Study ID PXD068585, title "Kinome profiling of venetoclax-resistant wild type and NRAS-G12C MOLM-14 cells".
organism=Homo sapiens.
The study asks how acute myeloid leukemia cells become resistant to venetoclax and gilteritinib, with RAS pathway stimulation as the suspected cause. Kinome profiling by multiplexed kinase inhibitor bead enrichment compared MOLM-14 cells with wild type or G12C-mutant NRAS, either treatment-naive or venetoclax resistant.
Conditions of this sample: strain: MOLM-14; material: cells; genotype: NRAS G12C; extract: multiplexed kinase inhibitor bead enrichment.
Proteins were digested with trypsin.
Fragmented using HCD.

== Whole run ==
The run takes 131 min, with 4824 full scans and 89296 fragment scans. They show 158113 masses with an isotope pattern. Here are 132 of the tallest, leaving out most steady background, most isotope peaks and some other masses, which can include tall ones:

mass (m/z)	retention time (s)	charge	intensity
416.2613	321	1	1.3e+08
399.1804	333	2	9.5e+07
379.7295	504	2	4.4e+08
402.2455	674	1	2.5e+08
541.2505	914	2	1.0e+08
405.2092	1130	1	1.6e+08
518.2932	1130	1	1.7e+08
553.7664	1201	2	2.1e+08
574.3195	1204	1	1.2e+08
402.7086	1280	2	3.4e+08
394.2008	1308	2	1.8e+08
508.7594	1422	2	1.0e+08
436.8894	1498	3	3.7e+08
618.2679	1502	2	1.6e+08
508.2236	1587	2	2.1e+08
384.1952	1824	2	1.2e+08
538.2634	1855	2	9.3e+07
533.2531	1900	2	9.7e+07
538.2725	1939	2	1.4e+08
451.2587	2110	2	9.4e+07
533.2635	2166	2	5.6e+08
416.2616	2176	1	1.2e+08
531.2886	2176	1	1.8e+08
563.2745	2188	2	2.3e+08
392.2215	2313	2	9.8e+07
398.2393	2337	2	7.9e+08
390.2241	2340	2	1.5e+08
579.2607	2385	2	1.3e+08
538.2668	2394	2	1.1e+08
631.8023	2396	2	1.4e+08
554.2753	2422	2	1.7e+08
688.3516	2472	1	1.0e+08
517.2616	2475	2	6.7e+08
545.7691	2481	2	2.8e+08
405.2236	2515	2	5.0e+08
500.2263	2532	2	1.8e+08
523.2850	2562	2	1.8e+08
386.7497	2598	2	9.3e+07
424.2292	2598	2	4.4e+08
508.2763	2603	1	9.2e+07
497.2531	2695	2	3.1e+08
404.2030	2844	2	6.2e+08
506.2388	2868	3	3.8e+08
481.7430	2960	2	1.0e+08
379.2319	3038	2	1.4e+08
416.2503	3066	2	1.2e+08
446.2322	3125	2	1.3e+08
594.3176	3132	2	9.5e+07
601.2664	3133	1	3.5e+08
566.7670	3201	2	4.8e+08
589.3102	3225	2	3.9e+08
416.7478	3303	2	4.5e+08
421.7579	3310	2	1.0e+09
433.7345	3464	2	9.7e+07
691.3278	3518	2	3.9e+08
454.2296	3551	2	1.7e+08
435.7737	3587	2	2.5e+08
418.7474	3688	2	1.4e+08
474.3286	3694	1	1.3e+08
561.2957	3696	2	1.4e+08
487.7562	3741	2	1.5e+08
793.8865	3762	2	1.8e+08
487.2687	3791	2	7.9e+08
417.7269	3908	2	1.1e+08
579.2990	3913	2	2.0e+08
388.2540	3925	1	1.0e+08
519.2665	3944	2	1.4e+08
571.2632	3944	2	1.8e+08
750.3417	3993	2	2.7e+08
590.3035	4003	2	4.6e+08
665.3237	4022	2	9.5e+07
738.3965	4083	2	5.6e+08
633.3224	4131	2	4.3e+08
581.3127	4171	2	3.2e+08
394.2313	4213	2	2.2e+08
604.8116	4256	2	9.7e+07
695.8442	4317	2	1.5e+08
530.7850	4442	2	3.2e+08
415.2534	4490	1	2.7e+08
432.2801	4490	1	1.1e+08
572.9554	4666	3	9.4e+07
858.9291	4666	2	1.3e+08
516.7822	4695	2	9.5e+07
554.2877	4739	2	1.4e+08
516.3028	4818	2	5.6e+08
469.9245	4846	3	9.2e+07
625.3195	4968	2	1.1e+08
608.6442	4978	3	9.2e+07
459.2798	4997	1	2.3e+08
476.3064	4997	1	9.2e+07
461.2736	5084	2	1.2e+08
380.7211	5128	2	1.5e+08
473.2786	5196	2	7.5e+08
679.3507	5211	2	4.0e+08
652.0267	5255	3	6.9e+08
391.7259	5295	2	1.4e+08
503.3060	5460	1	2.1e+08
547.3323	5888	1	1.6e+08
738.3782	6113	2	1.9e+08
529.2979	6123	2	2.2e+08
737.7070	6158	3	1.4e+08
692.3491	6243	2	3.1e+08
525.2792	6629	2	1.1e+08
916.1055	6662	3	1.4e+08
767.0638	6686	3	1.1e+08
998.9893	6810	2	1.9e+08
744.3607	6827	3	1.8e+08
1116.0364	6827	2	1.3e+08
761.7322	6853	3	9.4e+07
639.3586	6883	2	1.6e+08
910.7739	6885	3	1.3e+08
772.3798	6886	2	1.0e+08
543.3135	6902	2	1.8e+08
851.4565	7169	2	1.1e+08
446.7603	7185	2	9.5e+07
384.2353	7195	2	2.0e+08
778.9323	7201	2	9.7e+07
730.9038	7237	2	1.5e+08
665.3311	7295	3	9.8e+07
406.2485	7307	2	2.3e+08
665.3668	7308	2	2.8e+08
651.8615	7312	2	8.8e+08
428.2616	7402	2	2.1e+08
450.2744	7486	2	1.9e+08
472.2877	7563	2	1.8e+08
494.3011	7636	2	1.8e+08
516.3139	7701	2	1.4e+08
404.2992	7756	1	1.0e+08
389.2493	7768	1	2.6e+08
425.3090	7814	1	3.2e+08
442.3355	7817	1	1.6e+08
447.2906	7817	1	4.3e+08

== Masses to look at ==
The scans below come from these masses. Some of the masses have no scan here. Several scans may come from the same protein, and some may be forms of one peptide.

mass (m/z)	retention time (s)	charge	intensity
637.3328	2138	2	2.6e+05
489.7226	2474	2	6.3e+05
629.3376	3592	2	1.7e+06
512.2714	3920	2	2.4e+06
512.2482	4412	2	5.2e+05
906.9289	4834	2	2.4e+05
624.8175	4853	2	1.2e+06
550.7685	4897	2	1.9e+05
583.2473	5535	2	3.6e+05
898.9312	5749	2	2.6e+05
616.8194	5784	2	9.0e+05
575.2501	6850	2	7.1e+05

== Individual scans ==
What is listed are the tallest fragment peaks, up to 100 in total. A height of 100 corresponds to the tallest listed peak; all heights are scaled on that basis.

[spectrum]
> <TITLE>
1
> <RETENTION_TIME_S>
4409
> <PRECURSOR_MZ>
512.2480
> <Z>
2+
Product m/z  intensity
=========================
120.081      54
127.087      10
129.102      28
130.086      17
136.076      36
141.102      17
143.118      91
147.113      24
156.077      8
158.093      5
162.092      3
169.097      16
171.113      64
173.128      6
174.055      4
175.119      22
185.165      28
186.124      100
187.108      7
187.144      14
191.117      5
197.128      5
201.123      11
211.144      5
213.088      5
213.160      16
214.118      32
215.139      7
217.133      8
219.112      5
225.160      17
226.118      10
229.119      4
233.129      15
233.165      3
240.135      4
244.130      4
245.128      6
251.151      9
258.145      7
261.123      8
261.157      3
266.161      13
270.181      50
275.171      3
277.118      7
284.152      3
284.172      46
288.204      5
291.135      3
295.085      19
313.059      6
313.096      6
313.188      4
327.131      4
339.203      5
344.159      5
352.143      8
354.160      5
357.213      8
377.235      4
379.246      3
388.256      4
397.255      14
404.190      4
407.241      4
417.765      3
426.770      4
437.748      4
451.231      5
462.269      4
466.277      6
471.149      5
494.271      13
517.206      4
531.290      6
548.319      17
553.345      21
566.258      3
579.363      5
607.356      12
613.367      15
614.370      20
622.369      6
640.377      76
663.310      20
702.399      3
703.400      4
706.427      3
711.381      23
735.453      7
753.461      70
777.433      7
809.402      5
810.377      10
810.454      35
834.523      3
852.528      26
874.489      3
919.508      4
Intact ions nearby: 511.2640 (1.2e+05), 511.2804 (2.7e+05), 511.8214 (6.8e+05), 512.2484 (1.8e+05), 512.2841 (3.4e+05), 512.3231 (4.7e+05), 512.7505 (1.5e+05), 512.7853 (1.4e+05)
Annotated peaks:
ion	m/z
y1 +K	147.113
y3 +NW[Trp->Kynurenin]	451.231
y4 +D	566.258
y5 +P	663.310
y6 +F	810.377
b2 +NV	214.118
y1-H2O	129.102
y1-NH3	130.086
b3-NH3	344.159
a2	186.124
Imm-F	120.081
Candidates, best first: {"NVFPDNW[Trp->Kynurenin]K": 0.70}

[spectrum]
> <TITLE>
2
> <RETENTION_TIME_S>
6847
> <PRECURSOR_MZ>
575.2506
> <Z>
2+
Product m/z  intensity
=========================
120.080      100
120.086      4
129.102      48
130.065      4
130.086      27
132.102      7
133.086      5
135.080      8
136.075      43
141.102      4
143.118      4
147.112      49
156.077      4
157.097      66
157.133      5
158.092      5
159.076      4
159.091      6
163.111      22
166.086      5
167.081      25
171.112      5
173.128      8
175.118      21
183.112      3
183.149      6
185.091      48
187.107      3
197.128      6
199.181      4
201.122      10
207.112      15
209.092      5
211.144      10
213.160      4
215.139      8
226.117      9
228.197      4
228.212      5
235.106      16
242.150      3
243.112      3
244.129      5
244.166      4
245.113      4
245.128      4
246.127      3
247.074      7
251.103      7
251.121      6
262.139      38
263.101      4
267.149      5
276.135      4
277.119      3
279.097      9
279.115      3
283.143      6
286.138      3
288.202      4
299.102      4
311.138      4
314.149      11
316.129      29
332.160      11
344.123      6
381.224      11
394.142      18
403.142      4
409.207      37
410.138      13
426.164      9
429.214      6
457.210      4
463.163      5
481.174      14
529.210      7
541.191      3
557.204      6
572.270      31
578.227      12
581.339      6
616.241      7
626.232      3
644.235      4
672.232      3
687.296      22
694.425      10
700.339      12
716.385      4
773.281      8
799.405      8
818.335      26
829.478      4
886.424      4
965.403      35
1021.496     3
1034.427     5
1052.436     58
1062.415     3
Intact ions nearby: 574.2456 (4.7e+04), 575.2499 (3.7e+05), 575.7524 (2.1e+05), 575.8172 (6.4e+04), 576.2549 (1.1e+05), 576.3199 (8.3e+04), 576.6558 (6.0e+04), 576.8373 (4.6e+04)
Annotated peaks:
ion	m/z
y1 +K	147.112
y2 +D	262.139
y3 +F	409.207
y4 +Y	572.270
y5 +D	687.296
y6 +M	818.335
y7 +F	965.403
y8 +S	1052.436
b2 +PS	185.091
b3 +F	332.160
b5 +MD	578.227
y1-H2O	129.102
y1-NH3	130.086
y2-H2O	244.129
y2-NH3	245.113
y8-H2O	1034.427
b2-H2O	167.081
b3-H2O	314.149
a2	157.097
internal-SF-CO	207.112
internal-SF	235.106
internal-MD	247.074
internal-DY-CO	251.103
internal-FM-CO	251.121
internal-FD	263.101
internal-DY	279.097
internal-FM	279.115
internal-YF-CO	283.143
internal-YF	311.138
internal-FMD	394.142
internal-MDY	410.138
internal-DYF	426.164
internal-SFMD	481.174
internal-DYFD	541.191
internal-FMDY	557.204
Imm-F	120.080
Imm-Y	136.075
Candidates, best first: {"PSFMDYFDK": 0.99}

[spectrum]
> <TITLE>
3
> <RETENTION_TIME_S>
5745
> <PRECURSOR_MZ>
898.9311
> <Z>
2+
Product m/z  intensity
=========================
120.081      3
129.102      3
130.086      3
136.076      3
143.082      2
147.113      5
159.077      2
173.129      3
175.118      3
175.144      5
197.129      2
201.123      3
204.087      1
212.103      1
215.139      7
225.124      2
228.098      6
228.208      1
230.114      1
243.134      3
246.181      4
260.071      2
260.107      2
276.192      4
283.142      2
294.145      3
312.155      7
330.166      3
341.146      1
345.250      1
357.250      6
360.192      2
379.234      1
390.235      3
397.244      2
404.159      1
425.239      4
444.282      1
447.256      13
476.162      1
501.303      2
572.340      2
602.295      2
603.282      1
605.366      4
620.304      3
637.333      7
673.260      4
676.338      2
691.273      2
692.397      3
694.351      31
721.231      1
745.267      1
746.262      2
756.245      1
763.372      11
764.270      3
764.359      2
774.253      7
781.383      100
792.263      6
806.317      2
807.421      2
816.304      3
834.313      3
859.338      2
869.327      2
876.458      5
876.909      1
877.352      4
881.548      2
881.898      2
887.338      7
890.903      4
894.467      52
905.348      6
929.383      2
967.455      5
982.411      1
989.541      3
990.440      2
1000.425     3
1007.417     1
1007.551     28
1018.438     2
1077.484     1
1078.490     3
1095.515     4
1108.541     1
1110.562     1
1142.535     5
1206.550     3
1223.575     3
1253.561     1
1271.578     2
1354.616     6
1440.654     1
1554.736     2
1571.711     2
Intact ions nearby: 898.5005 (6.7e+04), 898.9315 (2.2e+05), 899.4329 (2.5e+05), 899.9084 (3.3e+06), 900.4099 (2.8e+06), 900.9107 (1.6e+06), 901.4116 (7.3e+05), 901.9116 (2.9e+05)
Annotated peaks:
ion	m/z
y1 +K	147.113
y2 +V	246.181
y3 +V	345.250
y5 +PY	605.366
y6 +S	692.397
y7 +D	807.421
y8 +C[Carbamidomethyl]	967.455
y9 +Q	1095.515
y10 +Q	1223.575
y11 +M	1354.616
y13 +SI	1554.736
b2 +EI	243.134
b3 +S	330.166
b8	990.440
y1-H2O	129.102
y1-NH3	130.086
y9-NH3	1078.490
y10-NH3	1206.550
y10-H2O++	603.282
b2-H2O	225.124
b3-H2O	312.155
b4-H2O	425.239
a2	215.139
Imm-Y	136.076
Candidates, best first: {"EISIMQQC[Carbamidomethyl]DSPYVVK": 0.99}

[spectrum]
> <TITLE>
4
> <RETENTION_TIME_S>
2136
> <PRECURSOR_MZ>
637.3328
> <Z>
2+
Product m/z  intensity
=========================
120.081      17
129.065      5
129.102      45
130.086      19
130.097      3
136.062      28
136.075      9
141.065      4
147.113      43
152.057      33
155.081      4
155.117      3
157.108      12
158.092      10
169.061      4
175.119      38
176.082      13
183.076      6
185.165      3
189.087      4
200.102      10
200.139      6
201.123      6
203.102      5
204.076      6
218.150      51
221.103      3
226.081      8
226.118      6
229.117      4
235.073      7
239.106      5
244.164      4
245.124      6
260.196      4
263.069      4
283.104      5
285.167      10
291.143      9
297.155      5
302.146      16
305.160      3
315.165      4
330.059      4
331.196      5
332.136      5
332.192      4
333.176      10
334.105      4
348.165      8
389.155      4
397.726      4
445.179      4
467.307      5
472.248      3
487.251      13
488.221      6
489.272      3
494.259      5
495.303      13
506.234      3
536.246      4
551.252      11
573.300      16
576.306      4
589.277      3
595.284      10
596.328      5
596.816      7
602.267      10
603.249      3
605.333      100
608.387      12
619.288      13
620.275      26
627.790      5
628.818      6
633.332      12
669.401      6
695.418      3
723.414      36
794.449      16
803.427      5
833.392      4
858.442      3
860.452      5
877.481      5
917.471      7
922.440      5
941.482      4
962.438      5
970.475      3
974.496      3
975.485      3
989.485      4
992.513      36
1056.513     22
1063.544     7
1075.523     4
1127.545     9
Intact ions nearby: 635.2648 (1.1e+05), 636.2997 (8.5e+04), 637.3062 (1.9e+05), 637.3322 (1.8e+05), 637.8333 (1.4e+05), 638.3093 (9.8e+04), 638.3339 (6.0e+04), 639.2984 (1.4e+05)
Annotated peaks:
ion	m/z
y1 +K	147.113
y2 +A	218.150
y3 +D	333.176
y5 +AM[Oxidation]	551.252
b2 +RQ	285.167
b4 +PI	495.303
b5 +L	608.387
b6 +D	723.414
b7 +A	794.449
b7++	397.726
b8 +M[Oxidation]	941.482
b9 +D	1056.513
b10 +A	1127.545
y1-H2O	129.102
y1-NH3	130.086
y2-H2O	200.139
y2-NH3	201.123
y3-H2O	315.165
y5-CH4SO	487.251
b9-CH4SO	992.513
a4	467.307
a6	695.418
precursor-CH4SO++	605.333
precursor-NH3++	628.818
internal-DAM[Oxidation]	334.105
Candidates, best first: {"RQPILDAM[Oxidation]DAK": 0.99}

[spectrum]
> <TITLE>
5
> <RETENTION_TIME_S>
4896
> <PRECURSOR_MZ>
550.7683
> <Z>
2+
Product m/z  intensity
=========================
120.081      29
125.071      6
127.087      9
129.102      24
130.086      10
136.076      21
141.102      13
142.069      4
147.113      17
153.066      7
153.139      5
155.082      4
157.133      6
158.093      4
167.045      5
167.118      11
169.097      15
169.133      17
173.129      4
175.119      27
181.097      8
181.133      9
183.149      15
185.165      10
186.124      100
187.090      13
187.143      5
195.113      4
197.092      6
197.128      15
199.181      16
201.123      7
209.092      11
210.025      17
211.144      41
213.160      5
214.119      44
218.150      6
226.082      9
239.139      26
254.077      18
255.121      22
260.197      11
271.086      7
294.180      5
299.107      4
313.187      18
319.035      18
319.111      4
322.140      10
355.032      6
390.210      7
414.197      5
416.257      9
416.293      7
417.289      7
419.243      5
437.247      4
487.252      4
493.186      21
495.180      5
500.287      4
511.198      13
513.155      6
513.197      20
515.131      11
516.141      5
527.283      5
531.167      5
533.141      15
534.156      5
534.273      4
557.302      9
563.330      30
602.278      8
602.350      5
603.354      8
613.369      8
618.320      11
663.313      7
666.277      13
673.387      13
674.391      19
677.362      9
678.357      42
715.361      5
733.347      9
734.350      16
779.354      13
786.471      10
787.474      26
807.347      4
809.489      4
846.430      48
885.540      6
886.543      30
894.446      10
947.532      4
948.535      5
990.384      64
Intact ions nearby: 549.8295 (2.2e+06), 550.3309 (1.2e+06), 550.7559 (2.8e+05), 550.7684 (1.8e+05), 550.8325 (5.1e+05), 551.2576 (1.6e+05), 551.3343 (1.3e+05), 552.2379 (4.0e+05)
Annotated peaks:
ion	m/z
y1 +K	147.113
y2 +A	218.150
y6	666.277
y7 +L	779.354
b2 +[Gln->pyro-Glu]-QP	209.092
y1-H2O	129.102
y1-NH3	130.086
y2-NH3	201.123
y5-CH4SO	487.252
y6-CH4SO	602.278
y7-CH4SO	715.361
a2	181.097
a3	294.180
Candidates, best first: {"[Gln->pyro-Glu]-QPILDAM[Oxidation]DAK": 0.90}
Looks chimeric with: NVVIAADGVLK (2+), giving b2 214.119, y2 260.197, b3 313.187, y6 602.350, y7 673.387, y8 786.471, y9 885.540

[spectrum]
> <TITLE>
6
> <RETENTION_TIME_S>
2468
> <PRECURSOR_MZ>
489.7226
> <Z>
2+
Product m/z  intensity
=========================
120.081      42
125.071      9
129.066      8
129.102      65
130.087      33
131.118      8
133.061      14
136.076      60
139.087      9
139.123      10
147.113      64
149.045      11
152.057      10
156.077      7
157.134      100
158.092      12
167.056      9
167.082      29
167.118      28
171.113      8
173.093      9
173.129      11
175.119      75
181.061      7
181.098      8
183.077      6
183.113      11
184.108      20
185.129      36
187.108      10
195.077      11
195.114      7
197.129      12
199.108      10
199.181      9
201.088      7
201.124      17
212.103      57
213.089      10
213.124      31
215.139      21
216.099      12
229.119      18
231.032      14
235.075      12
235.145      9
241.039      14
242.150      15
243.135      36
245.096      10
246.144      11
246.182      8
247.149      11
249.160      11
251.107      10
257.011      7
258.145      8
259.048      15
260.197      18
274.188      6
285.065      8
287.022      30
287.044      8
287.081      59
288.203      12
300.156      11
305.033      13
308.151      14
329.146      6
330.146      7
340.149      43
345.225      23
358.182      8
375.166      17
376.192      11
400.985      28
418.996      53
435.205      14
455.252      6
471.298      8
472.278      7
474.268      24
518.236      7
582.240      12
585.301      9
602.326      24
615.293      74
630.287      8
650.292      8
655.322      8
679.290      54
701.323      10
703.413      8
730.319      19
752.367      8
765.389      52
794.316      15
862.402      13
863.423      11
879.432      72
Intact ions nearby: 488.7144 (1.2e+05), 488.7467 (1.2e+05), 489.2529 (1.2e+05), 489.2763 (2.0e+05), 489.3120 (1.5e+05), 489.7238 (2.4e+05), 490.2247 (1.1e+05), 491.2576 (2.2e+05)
Annotated peaks:
ion	m/z
y1 +R	175.119
y3 +ME	435.205
y4 +M[Oxidation]	582.240
y5 +P	679.290
y5++	340.149
y6 +D	794.316
b2 +AL	185.129
b3 +D	300.156
y1-NH3	158.092
y4-CH4SO	518.236
y5-CH4SO	615.293
y5-CH4SO++	308.151
y6-CH4SO	730.319
b2-H2O	167.118
a2	157.134
Candidates, best first: {"ALDPM[Oxidation]MER": 0.95, "ALDPMM[Oxidation]ER": 0.05}
Same sequence; the site is what is uncertain.

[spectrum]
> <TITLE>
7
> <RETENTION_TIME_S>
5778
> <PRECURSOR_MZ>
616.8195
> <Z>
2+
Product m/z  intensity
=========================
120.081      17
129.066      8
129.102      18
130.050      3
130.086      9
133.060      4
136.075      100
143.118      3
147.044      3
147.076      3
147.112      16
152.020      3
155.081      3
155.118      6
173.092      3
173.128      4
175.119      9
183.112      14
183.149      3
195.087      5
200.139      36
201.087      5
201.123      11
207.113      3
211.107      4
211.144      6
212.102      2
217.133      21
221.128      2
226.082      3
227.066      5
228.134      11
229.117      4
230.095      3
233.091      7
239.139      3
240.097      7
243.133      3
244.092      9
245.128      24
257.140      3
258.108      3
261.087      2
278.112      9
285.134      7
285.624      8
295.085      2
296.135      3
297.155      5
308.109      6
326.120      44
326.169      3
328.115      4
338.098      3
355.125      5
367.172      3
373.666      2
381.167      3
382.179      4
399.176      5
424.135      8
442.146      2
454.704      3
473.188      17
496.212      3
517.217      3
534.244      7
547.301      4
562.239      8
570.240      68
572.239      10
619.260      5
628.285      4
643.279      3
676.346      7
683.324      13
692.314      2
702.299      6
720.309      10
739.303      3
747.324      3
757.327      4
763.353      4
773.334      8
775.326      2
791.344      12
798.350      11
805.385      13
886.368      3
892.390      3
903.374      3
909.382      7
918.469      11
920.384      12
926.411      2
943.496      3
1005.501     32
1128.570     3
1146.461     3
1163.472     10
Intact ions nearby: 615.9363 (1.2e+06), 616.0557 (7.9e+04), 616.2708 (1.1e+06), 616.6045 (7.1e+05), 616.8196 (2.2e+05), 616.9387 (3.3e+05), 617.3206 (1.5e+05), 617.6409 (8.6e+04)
Annotated peaks:
ion	m/z
y1 +R	175.119
y4 +LQM	547.301
y5 +E	676.346
y6 +E	805.385
y7 +L	918.469
y8 +S	1005.501
b2 +NL	228.134
b2-NH3	211.107
b3-H2O	297.155
a2	200.139
Candidates, best first: {"NLSLEELQMR": 0.99}

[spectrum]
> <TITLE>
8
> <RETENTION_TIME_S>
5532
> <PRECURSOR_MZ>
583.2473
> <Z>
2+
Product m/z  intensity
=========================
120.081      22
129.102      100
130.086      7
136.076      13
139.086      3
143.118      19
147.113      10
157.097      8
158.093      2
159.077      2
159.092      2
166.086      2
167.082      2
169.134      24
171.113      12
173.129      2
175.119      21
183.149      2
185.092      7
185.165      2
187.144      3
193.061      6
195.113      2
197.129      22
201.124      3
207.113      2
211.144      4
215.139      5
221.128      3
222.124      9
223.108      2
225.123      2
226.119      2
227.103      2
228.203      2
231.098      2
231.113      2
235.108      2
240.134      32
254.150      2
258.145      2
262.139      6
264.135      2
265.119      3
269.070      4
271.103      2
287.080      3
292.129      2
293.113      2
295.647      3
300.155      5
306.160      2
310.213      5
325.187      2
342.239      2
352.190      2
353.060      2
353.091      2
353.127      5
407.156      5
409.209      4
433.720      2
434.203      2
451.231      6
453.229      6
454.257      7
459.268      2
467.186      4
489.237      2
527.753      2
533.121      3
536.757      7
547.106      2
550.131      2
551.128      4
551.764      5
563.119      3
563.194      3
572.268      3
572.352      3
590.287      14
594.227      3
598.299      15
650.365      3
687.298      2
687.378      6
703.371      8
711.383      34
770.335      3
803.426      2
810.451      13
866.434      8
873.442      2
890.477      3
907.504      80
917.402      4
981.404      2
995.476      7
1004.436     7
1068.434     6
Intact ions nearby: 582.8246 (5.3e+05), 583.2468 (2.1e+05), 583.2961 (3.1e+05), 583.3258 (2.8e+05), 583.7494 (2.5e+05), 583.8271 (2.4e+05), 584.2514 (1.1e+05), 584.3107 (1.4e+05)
Relative to scan 2, the neutral mass is about 15.99 Da heavier. Recurring here: that scan's b2, y1, y2, y3, y4 and y5. Shifted by that mass: that scan's b5 to 594.227, y7 to 981.404, y8 to 1068.434.
Annotated peaks:
ion	m/z
y1 +K	147.113
y2 +D	262.139
y3 +F	409.209
y4 +Y	572.268
y5 +D	687.298
y7 +FM[Oxidation]	981.404
y8 +S	1068.434
b2 +PS	185.092
b5 +FM[Oxidation]D	594.227
y1-H2O	129.102
y1-NH3	130.086
y6-CH4SO	770.335
y7-CH4SO	917.402
y8-CH4SO	1004.436
b2-H2O	167.082
a2	157.097
Imm-F	120.081
Imm-Y	136.076
Candidates, best first: {"PSFM[Oxidation]DYFDK": 0.90}

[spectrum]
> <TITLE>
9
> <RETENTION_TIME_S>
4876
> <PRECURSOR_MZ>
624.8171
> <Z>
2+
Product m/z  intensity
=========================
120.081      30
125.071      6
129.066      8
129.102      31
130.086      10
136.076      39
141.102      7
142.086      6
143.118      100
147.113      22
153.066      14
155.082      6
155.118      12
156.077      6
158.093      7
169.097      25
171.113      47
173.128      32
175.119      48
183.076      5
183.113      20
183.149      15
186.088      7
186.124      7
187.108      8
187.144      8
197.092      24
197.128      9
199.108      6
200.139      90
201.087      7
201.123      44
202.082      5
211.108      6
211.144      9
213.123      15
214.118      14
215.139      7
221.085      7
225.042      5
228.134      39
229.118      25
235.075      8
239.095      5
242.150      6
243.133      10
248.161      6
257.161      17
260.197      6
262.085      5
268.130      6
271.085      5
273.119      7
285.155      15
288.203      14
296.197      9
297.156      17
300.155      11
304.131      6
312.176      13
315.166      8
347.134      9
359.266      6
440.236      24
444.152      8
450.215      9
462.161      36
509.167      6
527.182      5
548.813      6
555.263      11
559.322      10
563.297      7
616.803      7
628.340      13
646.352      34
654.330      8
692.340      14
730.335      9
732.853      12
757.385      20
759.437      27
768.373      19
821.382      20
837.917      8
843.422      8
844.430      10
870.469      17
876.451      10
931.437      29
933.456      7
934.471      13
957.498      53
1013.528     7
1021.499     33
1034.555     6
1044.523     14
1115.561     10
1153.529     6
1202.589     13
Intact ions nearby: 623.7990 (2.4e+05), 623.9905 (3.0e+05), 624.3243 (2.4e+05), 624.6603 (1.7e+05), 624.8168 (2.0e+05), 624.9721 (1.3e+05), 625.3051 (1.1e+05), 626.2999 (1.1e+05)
Compared with scan 7, this peptide measures about 16.00 Da heavier. The peaks in common include that scan's b2 and y1. Moved by the same mass: that scan's y4 to 563.297, y5 to 692.340, y6 to 821.382, y7 to 934.471, y8 to 1021.499.
Annotated peaks:
ion	m/z
y1 +R	175.119
y3 +QM[Oxidation]	450.215
y4 +L	563.297
y5 +E	692.340
y6 +E	821.382
y7 +L	934.471
y8 +S	1021.499
b2 +NL	228.134
b3 +S	315.166
y1-NH3	158.093
y5-CH4SO	628.340
y6-CH4SO	757.385
y7-CH4SO	870.469
y8-CH4SO	957.498
b2-NH3	211.108
b3-H2O	297.156
a2	200.139
Candidates, best first: {"NLSLEELQM[Oxidation]R": 0.99}
Looks chimeric with: VEAVNM[Oxidation]AEGIIHDTETK (3+), giving y1 147.113, b2 229.118, y2 248.161, b3 300.155, y6 730.335, y7 843.422, y9 1013.528

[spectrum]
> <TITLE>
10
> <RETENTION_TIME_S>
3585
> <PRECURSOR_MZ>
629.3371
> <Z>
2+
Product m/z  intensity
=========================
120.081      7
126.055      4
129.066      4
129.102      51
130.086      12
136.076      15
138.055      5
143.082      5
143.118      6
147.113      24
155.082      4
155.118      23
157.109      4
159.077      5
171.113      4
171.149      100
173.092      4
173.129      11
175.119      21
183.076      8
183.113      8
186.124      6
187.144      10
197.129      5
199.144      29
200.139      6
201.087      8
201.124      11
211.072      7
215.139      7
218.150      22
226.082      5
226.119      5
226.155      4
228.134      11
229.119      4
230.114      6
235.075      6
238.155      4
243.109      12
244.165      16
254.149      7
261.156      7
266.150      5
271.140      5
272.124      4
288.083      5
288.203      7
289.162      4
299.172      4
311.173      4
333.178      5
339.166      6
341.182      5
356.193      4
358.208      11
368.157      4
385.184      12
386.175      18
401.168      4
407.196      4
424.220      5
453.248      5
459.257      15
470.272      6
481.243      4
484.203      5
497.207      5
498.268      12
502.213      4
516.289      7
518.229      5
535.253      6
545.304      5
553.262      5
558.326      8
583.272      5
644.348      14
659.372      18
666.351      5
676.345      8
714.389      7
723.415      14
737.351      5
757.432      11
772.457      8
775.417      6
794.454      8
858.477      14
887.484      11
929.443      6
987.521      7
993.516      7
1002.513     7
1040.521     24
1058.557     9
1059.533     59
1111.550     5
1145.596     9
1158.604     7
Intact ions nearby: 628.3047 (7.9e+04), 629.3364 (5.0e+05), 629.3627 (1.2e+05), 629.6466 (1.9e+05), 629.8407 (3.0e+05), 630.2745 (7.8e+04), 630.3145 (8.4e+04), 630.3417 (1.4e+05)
Relative to scan 4, this peptide measures about 15.99 Da lighter. Shared peaks include that scan's b6, b7, y1, y2 and y3. Moved by the same mass: that scan's b9 to 1040.521, b10 to 1111.550, y5 to 535.253.
Annotated peaks:
ion	m/z
y1 +K	147.113
y2 +A	218.150
y3 +D	333.178
y5 +AM	535.253
b6	723.415
b7 +A	794.454
b9 +MD	1040.521
b10 +A	1111.550
y1-H2O	129.102
y1-NH3	130.086
y2-H2O	200.139
y2-NH3	201.124
y5-NH3	518.229
Candidates, best first: {"RQPILDAMDAK": 0.90}

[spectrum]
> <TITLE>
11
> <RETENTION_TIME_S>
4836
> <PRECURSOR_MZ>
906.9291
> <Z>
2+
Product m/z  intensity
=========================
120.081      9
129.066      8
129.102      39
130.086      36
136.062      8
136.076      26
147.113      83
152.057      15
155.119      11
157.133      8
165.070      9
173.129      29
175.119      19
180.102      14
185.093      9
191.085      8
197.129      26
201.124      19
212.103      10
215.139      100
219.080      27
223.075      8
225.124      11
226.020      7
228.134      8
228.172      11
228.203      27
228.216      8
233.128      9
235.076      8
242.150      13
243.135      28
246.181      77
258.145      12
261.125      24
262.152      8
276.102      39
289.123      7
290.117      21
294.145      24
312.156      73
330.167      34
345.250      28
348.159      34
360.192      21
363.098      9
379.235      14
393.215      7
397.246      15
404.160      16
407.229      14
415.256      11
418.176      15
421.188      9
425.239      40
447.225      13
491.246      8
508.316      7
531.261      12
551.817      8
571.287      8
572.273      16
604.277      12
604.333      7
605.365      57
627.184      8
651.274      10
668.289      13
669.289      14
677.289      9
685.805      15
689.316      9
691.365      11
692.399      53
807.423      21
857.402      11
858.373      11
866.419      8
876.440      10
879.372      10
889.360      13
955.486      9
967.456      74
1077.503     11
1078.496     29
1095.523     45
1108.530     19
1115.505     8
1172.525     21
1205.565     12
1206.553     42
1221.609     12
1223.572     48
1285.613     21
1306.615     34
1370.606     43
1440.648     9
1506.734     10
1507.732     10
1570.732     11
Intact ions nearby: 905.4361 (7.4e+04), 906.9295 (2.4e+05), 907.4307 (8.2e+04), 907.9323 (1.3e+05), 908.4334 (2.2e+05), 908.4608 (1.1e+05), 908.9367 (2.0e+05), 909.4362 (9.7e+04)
Compared with scan 3, the neutral mass is about 16.00 Da heavier. Shared peaks include that scan's y2, y3, y5, y6, y7, y8, y9 and y10. Moved by the same mass: that scan's y11 to 1370.606, y13 to 1570.732.
Annotated peaks:
ion	m/z
y1 +K	147.113
y2 +V	246.181
y3 +V	345.250
y4 +Y	508.316
y5 +P	605.365
y6 +S	692.399
y7 +D	807.423
y8 +C[Carbamidomethyl]	967.456
y9 +Q	1095.523
y10 +Q	1223.572
y11 +M[Oxidation]	1370.606
y11++	685.805
y13 +SI	1570.732
b2 +EI	243.135
b3 +S	330.167
y1-H2O	129.102
y1-NH3	130.086
y2-H2O	228.172
y9-H2O	1077.503
y9-NH3	1078.496
y10-H2O	1205.565
y10-NH3	1206.553
y11-CH4SO	1306.615
y11-NH3++	677.289
y13-CH4SO	1506.734
b2-H2O	225.124
b3-H2O	312.156
b4-H2O	425.239
b5-H2O	572.273
a2	215.139
internal-IS-CO	173.129
internal-SP	185.093
internal-IS	201.124
internal-IM[Oxidation]	261.125
internal-M[Oxidation]Q	276.102
internal-SIM[Oxidation]	348.159
internal-PYV	360.192
internal-C[Carbamidomethyl]DS	363.098
internal-M[Oxidation]QQ	404.160
internal-SPYV	447.225
Imm-Y	136.076
y13-CH4SO M+1	1507.732
Candidates, best first: {"EISIM[Oxidation]QQC[Carbamidomethyl]DSPYVVK": 0.99}

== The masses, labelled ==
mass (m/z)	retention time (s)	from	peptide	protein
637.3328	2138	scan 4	RQPILDAM[Oxidation]DAK	STK3
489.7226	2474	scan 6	ALDPM[Oxidation]MER (site uncertain)	STK3
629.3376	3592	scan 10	RQPILDAMDAK	STK3
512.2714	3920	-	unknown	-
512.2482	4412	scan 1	NVFPDNW[Trp->Kynurenin]K (uncertain)	STK3, if the peptide is right
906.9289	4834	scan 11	EISIM[Oxidation]QQC[Carbamidomethyl]DSPYVVK	STK3
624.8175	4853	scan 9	NLSLEELQM[Oxidation]R	STK3
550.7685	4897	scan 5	[Gln->pyro-Glu]-QPILDAM[Oxidation]DAK	STK3
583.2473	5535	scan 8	PSFM[Oxidation]DYFDK	STK3
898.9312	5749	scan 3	EISIMQQC[Carbamidomethyl]DSPYVVK	STK3
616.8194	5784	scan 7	NLSLEELQMR	STK3
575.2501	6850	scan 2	PSFMDYFDK	STK3

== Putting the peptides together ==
- Scans 2, 3, 4, 5, 6, 7, 8, 9, 10 and 11: 6 peptides of Serine/threonine-protein kinase 3 (STK3, Q13188). These scans cover residues 70-84, 391-399, 442-451, 454-461 and 474-484 of its 491 residues. Scan 1 may belong here too.